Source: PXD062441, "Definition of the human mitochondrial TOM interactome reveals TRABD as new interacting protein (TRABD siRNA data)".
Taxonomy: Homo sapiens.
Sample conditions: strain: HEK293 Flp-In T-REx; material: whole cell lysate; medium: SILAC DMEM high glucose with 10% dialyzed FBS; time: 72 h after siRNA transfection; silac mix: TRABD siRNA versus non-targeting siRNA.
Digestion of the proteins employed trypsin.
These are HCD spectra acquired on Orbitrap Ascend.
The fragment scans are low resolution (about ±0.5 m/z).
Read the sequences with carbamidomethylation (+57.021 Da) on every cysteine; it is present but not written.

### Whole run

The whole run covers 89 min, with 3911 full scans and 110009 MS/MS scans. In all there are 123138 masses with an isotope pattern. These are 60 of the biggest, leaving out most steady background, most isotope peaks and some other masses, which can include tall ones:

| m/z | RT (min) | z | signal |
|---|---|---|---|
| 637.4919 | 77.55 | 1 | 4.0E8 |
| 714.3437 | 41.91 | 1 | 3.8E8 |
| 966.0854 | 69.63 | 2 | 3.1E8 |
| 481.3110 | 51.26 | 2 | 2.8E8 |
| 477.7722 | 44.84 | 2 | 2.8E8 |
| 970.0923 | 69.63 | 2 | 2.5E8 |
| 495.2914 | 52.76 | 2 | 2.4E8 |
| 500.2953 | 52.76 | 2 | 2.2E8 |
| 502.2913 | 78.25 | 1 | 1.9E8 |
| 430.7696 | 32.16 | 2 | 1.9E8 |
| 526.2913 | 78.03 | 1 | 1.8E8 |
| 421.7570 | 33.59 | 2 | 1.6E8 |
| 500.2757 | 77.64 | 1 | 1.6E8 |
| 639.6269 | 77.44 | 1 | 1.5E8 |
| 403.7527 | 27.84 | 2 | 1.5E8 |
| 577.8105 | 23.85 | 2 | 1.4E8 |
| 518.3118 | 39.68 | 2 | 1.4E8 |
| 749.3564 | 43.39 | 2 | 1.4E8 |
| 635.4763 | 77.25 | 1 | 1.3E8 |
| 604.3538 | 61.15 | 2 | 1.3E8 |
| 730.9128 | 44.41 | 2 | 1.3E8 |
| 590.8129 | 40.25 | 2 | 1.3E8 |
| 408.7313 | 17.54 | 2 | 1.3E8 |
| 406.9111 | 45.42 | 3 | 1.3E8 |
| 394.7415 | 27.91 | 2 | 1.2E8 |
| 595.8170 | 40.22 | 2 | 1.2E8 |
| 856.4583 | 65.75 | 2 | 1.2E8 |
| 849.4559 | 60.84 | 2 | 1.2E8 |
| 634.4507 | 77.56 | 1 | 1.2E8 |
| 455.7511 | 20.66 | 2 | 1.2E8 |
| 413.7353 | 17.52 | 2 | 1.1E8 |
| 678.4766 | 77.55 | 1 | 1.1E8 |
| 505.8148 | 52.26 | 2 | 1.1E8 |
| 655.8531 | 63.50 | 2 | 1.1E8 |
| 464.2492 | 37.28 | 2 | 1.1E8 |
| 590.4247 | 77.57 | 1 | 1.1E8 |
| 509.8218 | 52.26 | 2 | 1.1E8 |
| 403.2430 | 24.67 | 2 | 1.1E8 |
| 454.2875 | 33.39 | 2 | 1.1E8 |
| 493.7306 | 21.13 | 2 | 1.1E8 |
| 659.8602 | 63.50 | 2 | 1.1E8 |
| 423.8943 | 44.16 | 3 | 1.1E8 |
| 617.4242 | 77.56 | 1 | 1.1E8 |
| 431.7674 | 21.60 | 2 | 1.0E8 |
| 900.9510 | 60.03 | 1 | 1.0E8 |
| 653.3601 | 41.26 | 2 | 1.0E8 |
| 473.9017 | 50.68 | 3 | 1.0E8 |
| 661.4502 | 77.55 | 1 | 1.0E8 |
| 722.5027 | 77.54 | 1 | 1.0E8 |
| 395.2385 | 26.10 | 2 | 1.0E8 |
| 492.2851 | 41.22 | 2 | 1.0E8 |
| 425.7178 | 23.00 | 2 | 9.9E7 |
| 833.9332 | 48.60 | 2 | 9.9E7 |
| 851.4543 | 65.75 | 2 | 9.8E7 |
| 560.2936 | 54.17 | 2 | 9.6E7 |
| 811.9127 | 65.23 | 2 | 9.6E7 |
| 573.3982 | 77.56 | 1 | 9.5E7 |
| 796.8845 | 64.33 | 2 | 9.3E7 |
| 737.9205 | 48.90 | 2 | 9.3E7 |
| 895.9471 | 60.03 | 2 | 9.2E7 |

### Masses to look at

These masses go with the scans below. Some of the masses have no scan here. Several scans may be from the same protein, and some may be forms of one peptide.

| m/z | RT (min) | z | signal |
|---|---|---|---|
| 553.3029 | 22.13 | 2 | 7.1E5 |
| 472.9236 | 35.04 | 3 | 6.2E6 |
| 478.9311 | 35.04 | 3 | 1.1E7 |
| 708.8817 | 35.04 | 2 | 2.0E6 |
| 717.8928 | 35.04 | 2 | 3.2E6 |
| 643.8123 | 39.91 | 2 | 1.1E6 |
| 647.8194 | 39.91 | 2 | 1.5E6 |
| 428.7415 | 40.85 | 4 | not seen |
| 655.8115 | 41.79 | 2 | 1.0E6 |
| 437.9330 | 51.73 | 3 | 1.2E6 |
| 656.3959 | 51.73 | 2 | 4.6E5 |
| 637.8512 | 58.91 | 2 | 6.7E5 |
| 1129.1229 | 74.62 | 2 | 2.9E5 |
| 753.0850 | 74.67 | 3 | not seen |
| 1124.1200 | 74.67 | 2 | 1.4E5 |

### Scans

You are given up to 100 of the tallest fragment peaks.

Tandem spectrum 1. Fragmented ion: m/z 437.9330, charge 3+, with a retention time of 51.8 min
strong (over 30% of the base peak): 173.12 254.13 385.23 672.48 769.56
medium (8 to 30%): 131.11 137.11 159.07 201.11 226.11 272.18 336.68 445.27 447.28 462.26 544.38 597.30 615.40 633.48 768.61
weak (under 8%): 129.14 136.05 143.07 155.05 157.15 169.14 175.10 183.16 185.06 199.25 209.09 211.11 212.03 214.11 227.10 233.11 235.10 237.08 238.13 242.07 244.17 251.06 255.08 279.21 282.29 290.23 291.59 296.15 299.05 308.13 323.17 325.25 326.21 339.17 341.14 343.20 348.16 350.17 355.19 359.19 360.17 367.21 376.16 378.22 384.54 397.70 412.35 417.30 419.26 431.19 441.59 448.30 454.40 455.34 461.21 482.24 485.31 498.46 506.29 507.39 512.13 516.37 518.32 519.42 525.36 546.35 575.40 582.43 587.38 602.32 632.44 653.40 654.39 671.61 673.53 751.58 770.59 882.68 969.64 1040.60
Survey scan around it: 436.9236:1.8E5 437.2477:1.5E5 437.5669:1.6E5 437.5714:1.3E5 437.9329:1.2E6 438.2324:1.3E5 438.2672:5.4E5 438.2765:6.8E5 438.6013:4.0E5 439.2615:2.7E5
Peak labels: [(769.56, "y7+"), (385.23, "y7++"), (672.48, "y6+"), (254.13, "b3-H2O+"), (445.27, "y4-NH3+"), (272.18, "b3+"), (137.11, "y1-H2O+"), (462.26, "y4+"), (336.68, "y6++"), (159.07, "b2+"), (226.11, "y2+"), (131.11, "a2+"), (155.05, "y1+"), (325.25, "y3+"), (575.40, "y5+"), (770.59, "y7+ isotope"), (673.53, "y6+ isotope"), (244.17, "a3+"), (969.64, "y9+"), (343.20, "b4+"), (1040.60, "y10+")]
Candidate peptides:
1) ASLASLPPLHVAK[Label:13C(6)15N(2)] (prob. 99%)
From: Dynactin subunit 1 (DCTN1, Q14203)

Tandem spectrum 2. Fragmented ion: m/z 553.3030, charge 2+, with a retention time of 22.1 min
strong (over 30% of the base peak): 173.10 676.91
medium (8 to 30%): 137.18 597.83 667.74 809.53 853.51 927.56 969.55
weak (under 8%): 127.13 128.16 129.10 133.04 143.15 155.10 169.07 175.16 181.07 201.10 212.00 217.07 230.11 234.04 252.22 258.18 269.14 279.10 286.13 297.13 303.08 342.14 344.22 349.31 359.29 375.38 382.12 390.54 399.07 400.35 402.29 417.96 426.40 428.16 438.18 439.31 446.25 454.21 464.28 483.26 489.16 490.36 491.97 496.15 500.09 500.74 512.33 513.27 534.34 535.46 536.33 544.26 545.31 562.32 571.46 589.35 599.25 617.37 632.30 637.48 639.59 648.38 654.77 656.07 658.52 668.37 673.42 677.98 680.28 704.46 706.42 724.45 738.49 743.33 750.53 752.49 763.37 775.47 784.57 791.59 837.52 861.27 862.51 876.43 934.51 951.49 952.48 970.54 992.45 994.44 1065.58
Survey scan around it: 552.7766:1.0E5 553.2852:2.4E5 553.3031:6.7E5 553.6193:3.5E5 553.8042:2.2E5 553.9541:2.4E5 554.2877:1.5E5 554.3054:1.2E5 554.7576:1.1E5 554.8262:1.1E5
Peak labels: [(137.18, "y1-H2O+"), (969.55, "y9+"), (809.53, "y8+"), (535.46, "y5-NH3+"), (724.45, "b7+"), (837.52, "b8+"), (738.49, "y7+"), (155.10, "y1+"), (252.22, "y2-NH3+"), (297.13, "b2+"), (970.54, "y9+ isotope")]
Candidate peptides:
1) K[Label:13C(6)15N(2)]CAADLGLNK[Label:13C(6)15N(2)] (prob. 99%)
From: Adenosine 5'-monophosphoramidase HINT1 (HINT1, P49773)

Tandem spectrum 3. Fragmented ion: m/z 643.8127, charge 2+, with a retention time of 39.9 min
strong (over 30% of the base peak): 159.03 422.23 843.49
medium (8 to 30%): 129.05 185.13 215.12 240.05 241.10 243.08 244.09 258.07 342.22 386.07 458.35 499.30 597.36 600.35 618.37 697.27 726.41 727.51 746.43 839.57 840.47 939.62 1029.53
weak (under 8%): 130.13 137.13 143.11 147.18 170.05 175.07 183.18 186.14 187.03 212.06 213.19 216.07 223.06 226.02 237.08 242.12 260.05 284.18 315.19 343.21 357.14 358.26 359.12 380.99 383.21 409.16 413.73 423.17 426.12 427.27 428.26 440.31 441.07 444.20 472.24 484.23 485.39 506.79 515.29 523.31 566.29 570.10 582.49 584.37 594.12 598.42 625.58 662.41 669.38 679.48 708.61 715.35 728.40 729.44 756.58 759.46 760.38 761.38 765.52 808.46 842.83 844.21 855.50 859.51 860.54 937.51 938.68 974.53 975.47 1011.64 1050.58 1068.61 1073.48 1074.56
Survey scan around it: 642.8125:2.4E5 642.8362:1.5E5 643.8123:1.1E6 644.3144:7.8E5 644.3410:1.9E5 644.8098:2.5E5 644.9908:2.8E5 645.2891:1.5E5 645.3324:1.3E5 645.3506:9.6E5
Peak labels: [(843.49, "y7+"), (159.03, "immonium W"), (422.23, "y7++"), (258.07, "b2+"), (458.35, "y4+"), (1029.53, "y8+"), (618.37, "y5+"), (240.05, "b2-H2O+"), (129.05, "y1-H2O+"), (746.43, "y6+"), (600.35, "y5-H2O+"), (426.12, "b3-H2O+"), (729.44, "y6-NH3+"), (147.18, "y1+"), (444.20, "b3+"), (669.38, "b5+"), (440.31, "y4-H2O+"), (523.31, "b4-H2O+"), (1011.64, "y8-H2O+")]
Candidate peptides:
1) EQWPQCPTIK (prob. 99%)
From: Cathepsin B (CTSB, P07858)

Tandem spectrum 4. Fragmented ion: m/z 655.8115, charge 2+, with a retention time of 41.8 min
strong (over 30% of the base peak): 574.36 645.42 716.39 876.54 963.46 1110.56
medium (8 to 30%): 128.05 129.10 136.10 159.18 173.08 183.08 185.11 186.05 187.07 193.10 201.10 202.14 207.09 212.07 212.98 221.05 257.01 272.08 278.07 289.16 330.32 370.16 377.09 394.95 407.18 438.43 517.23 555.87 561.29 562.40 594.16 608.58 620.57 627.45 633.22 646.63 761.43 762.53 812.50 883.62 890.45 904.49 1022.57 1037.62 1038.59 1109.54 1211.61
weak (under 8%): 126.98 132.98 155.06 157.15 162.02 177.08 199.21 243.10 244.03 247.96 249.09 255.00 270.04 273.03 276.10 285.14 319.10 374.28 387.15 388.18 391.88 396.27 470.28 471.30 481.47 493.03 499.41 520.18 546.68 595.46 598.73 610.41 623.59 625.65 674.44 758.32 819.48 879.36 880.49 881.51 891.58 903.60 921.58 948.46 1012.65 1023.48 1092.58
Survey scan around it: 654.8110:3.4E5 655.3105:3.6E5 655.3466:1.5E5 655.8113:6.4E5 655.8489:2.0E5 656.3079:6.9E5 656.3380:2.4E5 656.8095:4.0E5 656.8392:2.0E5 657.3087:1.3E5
Peak labels: [(963.46, "y9+"), (716.39, "y7+"), (1110.56, "y10+"), (645.42, "y6+"), (574.36, "y5+"), (876.54, "y8+"), (201.10, "b2+"), (173.08, "a2+"), (185.11, "y1+"), (370.16, "y3+"), (555.87, "y10++"), (1109.54, "b11-NH3+"), (517.23, "y4+"), (183.08, "b2-H2O+"), (1211.61, "y11+"), (407.18, "a4+"), (1092.58, "y10-H2O+")]
Candidate peptides:
1) VTFSCAAGFGQR[Label:13C(6)15N(4)] (prob. 99%)
From: Dynactin subunit 1 (DCTN1, Q14203)

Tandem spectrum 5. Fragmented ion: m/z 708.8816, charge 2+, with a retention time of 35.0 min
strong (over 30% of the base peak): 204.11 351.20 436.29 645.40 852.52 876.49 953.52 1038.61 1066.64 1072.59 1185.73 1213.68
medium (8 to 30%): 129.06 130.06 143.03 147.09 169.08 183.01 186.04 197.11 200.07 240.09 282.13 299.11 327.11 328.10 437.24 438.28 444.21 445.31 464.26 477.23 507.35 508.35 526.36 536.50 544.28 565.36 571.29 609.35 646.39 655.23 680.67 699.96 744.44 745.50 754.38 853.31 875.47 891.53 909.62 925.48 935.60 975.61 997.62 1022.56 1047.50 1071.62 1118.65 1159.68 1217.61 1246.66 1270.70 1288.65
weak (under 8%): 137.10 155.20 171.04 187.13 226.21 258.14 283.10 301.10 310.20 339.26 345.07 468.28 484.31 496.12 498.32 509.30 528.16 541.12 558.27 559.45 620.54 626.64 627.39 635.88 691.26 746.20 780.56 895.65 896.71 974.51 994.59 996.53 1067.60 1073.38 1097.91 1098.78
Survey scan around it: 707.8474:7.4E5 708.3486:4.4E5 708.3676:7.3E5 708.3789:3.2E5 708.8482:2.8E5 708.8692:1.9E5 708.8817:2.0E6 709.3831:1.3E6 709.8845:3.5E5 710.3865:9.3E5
Peak labels: [(1066.64, "b11+"), (351.20, "y3+"), (953.52, "b10+"), (852.52, "b9+"), (204.11, "y2+"), (1213.68, "b12+"), (1270.70, "b13+"), (526.36, "b5+"), (891.53, "y9+"), (129.06, "y1-H2O+"), (200.07, "b2+"), (565.36, "y5+"), (299.11, "b3+"), (935.60, "b10-H2O+"), (147.09, "y1+"), (464.26, "y4+"), (1118.65, "y11+"), (1217.61, "y12+"), (609.35, "y12++"), (699.96, "p-H2O++"), (282.13, "b3-NH3+"), (925.48, "a10+"), (1047.50, "y10+"), (498.32, "a5+"), (635.88, "b13++"), (1067.60, "b11+ isotope")]
Candidate peptides:
1) AQVARPGGDTIFGK (prob. 99%)
From: Adenosine 5'-monophosphoramidase HINT1 (HINT1, P49773)

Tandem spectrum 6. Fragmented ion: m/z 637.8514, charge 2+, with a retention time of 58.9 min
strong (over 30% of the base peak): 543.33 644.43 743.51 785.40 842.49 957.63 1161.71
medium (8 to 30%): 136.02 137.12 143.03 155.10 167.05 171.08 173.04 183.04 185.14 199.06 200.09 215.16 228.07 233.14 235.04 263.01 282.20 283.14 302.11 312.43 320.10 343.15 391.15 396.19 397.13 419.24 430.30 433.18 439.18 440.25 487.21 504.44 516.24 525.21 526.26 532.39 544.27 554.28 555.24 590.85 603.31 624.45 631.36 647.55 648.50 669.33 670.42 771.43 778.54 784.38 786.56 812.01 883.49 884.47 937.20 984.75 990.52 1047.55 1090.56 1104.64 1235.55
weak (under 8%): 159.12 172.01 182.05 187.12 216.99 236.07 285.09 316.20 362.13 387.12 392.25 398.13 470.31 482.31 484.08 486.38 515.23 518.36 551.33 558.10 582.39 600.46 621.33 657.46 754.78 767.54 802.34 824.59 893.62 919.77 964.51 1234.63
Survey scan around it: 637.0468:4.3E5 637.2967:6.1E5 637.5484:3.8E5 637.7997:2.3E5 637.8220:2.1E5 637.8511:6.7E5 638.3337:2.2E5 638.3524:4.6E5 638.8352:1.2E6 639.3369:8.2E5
Peak labels: [(743.51, "y7+"), (644.43, "y6+"), (1161.71, "y11+"), (957.63, "y9+"), (842.49, "y8+"), (543.33, "y5+"), (433.18, "b4+"), (185.14, "y1+"), (430.30, "y4+"), (504.44, "a5+"), (544.27, "y5+ isotope"), (631.36, "b6+"), (1104.64, "y10+"), (171.08, "b2+"), (343.15, "y3+"), (532.39, "b5+"), (1090.56, "b11+"), (824.59, "y8-H2O+"), (470.31, "y9-H2O++")]
Candidate peptides:
1) IGFDVVTLSGTR[Label:13C(6)15N(4)] (prob. 99%)
From: Cancer-related nucleoside-triphosphatase (NTPCR, Q9BSD7)

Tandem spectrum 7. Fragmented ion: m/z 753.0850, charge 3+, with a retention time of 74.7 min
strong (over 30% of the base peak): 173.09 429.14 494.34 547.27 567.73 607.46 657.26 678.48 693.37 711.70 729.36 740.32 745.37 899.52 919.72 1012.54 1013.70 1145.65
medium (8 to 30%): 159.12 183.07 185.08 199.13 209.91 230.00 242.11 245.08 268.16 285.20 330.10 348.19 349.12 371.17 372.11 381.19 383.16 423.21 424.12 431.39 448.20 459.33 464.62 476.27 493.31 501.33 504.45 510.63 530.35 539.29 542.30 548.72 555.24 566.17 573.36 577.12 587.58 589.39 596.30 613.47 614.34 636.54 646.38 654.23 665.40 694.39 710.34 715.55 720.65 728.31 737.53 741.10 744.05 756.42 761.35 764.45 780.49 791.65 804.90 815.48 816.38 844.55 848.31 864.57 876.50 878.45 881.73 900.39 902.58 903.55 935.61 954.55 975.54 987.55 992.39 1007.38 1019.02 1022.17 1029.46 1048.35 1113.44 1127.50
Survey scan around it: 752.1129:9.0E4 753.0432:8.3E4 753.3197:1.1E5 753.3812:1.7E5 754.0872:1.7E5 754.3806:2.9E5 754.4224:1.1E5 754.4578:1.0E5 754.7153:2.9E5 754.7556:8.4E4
Peak labels: [(494.34, "y4+"), (678.48, "y6+"), (607.46, "y5+"), (919.72, "y8+"), (547.27, "b5+"), (185.08, "y1+"), (646.38, "b6+"), (589.39, "y5-H2O+ or y10-H2O++"), (761.35, "b7+"), (285.20, "b3+"), (902.58, "y8-NH3+"), (448.20, "b4+"), (268.16, "b3-NH3+"), (791.65, "y7+"), (975.54, "b9+")]
Candidate peptides:
1) VGQYVVDLTSFEQLALPVLR[Label:13C(6)15N(4)] (prob. 99%)
From: Cancer-related nucleoside-triphosphatase (NTPCR, Q9BSD7)

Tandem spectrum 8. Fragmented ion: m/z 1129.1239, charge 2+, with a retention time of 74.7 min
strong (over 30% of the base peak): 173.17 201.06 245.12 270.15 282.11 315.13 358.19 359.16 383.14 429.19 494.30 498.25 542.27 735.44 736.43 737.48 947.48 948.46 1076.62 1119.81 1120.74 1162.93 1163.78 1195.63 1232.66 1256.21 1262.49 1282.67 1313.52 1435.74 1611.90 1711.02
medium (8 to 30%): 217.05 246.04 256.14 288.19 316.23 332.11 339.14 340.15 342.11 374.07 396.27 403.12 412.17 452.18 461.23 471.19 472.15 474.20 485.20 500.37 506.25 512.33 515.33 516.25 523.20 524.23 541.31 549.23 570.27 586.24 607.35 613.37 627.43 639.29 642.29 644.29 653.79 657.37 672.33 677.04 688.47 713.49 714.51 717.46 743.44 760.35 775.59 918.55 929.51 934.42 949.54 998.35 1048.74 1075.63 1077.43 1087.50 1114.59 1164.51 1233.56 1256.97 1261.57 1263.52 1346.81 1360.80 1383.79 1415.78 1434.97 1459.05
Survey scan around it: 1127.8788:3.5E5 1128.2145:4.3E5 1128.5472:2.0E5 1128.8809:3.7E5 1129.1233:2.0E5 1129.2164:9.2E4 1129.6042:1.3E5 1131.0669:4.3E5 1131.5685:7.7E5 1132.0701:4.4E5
Peak labels: [(1119.81, "p-H2O++"), (1611.90, "y14+"), (494.30, "y4+"), (947.48, "a9+"), (1711.02, "y15+"), (1195.63, "y10+"), (1282.67, "y11+"), (1383.79, "y12+"), (1048.74, "y9+"), (743.44, "b7-H2O+"), (607.35, "y5+")]
Candidate peptides:
1) VGQYVVDLTSFEQLALPVLR[Label:13C(6)15N(4)] (prob. 70%)
From: Cancer-related nucleoside-triphosphatase (NTPCR, Q9BSD7), if the peptide is right

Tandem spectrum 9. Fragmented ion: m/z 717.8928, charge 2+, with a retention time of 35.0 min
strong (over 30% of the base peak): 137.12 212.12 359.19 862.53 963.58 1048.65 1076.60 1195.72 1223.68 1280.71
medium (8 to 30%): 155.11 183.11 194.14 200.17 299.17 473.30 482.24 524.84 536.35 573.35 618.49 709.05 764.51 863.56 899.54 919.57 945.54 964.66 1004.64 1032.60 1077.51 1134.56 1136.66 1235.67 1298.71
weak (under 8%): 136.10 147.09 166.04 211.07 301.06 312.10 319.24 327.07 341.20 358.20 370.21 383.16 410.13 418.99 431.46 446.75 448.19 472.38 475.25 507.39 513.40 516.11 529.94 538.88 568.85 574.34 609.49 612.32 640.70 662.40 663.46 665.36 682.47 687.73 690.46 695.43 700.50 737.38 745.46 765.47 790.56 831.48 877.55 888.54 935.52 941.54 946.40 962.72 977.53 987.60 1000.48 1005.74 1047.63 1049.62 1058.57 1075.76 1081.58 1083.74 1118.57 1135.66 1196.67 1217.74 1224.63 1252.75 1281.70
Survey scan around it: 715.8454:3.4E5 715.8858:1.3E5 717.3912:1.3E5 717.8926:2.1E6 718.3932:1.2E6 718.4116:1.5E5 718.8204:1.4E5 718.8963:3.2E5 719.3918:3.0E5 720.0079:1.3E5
Against scan 5, the neutral mass is about 18.02 Da heavier. Shared peaks include that scan's b2+ and b3+. Moved by the same mass, divided by the ion's charge: scan 5's y11+ to 1136.66, y12+ to 1235.67, y12++ to 618.49.
Peak labels: [(1076.60, "b11+"), (359.19, "y3+"), (1048.65, "a11+ or y10-NH3+"), (862.53, "b9+"), (963.58, "b10+"), (212.12, "y2+"), (1223.68, "b12+"), (137.12, "y1-H2O+"), (1195.72, "a12+"), (1280.71, "b13+"), (200.17, "b2+"), (899.54, "y9+"), (709.05, "p-H2O++"), (155.11, "y1+"), (536.35, "b5+"), (194.14, "y2-H2O+"), (1235.67, "y12+"), (482.24, "b10++"), (945.54, "b10-H2O+"), (573.35, "y5+"), (1077.51, "b11+ isotope"), (1136.66, "y11+"), (618.49, "y12++"), (183.11, "b2-NH3+"), (299.17, "b3+"), (863.56, "b9+ isotope"), (964.66, "b10+ isotope"), (935.52, "a10+"), (472.38, "y4+"), (1224.63, "b12+ isotope"), (568.85, "y11++"), (1118.57, "y11-H2O+"), (1281.70, "b13+ isotope"), (574.34, "y5+ isotope"), (1047.63, "y10-H2O+"), (1058.57, "b11-H2O+"), (370.21, "b4+"), (1217.74, "y12-H2O+"), (341.20, "y3-H2O+"), (745.46, "y7+"), (690.46, "b7+"), (662.40, "a7+")]
Candidate peptides:
1) AQVAR[Label:13C(6)15N(4)]PGGDTIFGK[Label:13C(6)15N(2)] (prob. 99%)
From: Adenosine 5'-monophosphoramidase HINT1 (HINT1, P49773)

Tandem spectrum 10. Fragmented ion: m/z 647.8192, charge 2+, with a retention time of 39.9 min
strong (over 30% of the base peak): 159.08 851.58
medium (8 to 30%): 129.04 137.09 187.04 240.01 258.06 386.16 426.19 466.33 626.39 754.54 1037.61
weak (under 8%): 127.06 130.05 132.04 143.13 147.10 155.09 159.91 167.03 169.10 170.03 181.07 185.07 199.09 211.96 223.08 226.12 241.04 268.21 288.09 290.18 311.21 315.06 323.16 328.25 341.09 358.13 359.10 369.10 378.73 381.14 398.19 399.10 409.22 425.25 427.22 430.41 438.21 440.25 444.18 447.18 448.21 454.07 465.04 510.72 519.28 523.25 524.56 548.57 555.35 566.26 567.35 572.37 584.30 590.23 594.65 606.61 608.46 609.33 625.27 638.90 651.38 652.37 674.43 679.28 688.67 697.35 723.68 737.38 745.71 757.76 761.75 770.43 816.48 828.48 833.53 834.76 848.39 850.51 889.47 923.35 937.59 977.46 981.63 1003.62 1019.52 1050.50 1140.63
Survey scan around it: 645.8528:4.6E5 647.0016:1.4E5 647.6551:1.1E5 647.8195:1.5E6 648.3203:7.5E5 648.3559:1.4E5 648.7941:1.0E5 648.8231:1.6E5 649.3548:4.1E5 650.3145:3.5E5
Against scan 3, the neutral mass is about 8.01 Da heavier. Recurring here: scan 3's b2+ and b3+. Shifted by that mass: that scan's y1+ to 155.09, y4+ to 466.33, y5+ to 626.39, y6+ to 754.54, y7+ to 851.58.
Peak labels: [(851.58, "y7+"), (159.08, "immonium W"), (258.06, "b2+"), (426.19, "b3-H2O+"), (1037.61, "y8+"), (626.39, "y5+"), (466.33, "y4+"), (240.01, "b2-H2O+"), (754.54, "y6+"), (137.09, "y1-H2O+"), (652.37, "b5-NH3+"), (155.09, "y1+"), (444.18, "b3+"), (523.25, "b4-H2O+"), (1140.63, "b9+"), (268.21, "y2+"), (833.53, "y7-H2O+"), (1019.52, "y8-H2O+"), (651.38, "b5-H2O+")]
Candidate peptides:
1) EQWPQCPTIK[Label:13C(6)15N(2)] (prob. 99%)
From: Cathepsin B (CTSB, P07858)

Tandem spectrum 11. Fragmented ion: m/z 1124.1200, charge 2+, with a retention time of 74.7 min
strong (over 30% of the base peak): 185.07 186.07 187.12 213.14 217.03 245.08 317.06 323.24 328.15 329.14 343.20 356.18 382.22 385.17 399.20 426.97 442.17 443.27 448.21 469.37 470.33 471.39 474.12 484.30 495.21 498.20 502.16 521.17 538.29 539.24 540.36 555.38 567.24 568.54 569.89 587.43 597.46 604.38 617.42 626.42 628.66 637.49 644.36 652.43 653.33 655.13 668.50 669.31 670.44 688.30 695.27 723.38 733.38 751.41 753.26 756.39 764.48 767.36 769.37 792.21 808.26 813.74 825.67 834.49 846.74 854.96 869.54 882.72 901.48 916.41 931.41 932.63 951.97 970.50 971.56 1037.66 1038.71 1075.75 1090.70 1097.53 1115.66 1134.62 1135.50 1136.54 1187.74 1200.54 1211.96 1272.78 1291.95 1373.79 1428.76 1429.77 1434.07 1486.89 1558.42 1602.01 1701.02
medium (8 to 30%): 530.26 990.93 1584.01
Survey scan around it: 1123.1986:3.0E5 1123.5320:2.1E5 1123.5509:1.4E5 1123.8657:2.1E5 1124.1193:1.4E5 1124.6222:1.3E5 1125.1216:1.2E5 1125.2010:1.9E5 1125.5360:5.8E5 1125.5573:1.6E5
Against scan 7, the neutral mass is about 10.01 Da lighter. Recurring here: that scan's b4+. Shifted by that mass: that scan's y4+ to 484.30, y5+ to 597.46, y6+ to 668.50.
Peak labels: [(484.30, "y4+"), (1701.02, "y15+"), (1373.79, "y12+"), (1272.78, "y11+"), (1486.89, "y13+"), (448.21, "b4+"), (1602.01, "y14+"), (597.46, "y5+"), (668.50, "y6+"), (1038.71, "y9+"), (1584.01, "y14-H2O+"), (530.26, "b5-NH3+")]
Candidate peptides:
1) VGQYVVDLTSFEQLALPVLR (prob. 99%)
From: Cancer-related nucleoside-triphosphatase (NTPCR, Q9BSD7)

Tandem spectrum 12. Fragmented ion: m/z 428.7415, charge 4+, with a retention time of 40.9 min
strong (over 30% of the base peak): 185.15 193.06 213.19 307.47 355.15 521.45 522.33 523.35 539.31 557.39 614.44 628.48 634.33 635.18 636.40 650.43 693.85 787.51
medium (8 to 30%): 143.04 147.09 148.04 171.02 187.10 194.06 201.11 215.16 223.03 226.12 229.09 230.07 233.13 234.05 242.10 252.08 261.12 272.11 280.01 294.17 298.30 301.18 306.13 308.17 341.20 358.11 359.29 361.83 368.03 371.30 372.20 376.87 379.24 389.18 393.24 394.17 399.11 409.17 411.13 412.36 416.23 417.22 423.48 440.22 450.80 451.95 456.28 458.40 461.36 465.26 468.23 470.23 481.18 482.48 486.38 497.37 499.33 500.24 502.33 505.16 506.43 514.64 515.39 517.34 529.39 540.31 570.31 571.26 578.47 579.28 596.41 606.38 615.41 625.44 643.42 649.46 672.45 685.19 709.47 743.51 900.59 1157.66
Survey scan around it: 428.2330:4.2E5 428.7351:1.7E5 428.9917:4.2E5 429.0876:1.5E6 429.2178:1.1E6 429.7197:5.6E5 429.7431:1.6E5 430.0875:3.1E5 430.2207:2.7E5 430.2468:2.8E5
Peak labels: [(185.15, "y1+"), (522.33, "y4+"), (650.43, "y5+"), (693.85, "y11++"), (787.51, "y6+"), (213.19, "b2+"), (409.17, "y3+"), (579.28, "y9++"), (643.42, "y10++ or b11-H2O++"), (450.80, "y7++"), (298.30, "a3+"), (272.11, "y2+"), (900.59, "y7+"), (1157.66, "y9+")]
Candidate peptides:
1) LVLTQEQLHQLHSR[Label:13C(6)15N(4)] (prob. 99%)
From: Dynactin subunit 1 (DCTN1, Q14203)

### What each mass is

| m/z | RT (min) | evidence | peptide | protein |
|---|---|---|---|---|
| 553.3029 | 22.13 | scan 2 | K[Label:13C(6)15N(2)]CAADLGLNK[Label:13C(6)15N(2)] | HINT1 |
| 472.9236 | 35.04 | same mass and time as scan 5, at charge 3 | AQVARPGGDTIFGK | HINT1 |
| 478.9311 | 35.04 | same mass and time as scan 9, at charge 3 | AQVAR[Label:13C(6)15N(4)]PGGDTIFGK[Label:13C(6)15N(2)] | HINT1 |
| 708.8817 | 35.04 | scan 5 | AQVARPGGDTIFGK | HINT1 |
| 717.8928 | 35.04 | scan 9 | AQVAR[Label:13C(6)15N(4)]PGGDTIFGK[Label:13C(6)15N(2)] | HINT1 |
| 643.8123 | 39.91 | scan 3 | EQWPQCPTIK | CTSB |
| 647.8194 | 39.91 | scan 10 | EQWPQCPTIK[Label:13C(6)15N(2)] | CTSB |
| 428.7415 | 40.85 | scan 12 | LVLTQEQLHQLHSR[Label:13C(6)15N(4)] | DCTN1 |
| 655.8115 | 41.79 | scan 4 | VTFSCAAGFGQR[Label:13C(6)15N(4)] | DCTN1 |
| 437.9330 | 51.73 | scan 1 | ASLASLPPLHVAK[Label:13C(6)15N(2)] | DCTN1 |
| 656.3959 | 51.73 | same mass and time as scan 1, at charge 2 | ASLASLPPLHVAK[Label:13C(6)15N(2)] | DCTN1 |
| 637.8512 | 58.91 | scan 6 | IGFDVVTLSGTR[Label:13C(6)15N(4)] | NTPCR |
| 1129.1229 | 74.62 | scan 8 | VGQYVVDLTSFEQLALPVLR[Label:13C(6)15N(4)] (uncertain) | NTPCR, if the peptide is right |
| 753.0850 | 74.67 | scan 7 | VGQYVVDLTSFEQLALPVLR[Label:13C(6)15N(4)] | NTPCR |
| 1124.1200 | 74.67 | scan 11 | VGQYVVDLTSFEQLALPVLR | NTPCR |

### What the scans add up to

- Scans 1, 4 and 12: 3 peptides of Dynactin subunit 1 (DCTN1, Q14203). These scans cover residues 1121-1133, 1248-1259 and 1262-1275 of its 1278 residues.
- Scans 2, 5 and 9: 2 peptides of Adenosine 5'-monophosphoramidase HINT1 (HINT1, P49773). These scans cover residues 8-21 and 83-92 of its 126 residues.
- Scans 6, 7 and 11: 2 peptides of Cancer-related nucleoside-triphosphatase (NTPCR, Q9BSD7). These scans cover residues 48-59 and 78-97 of its 190 residues. Scan 8 may belong here too.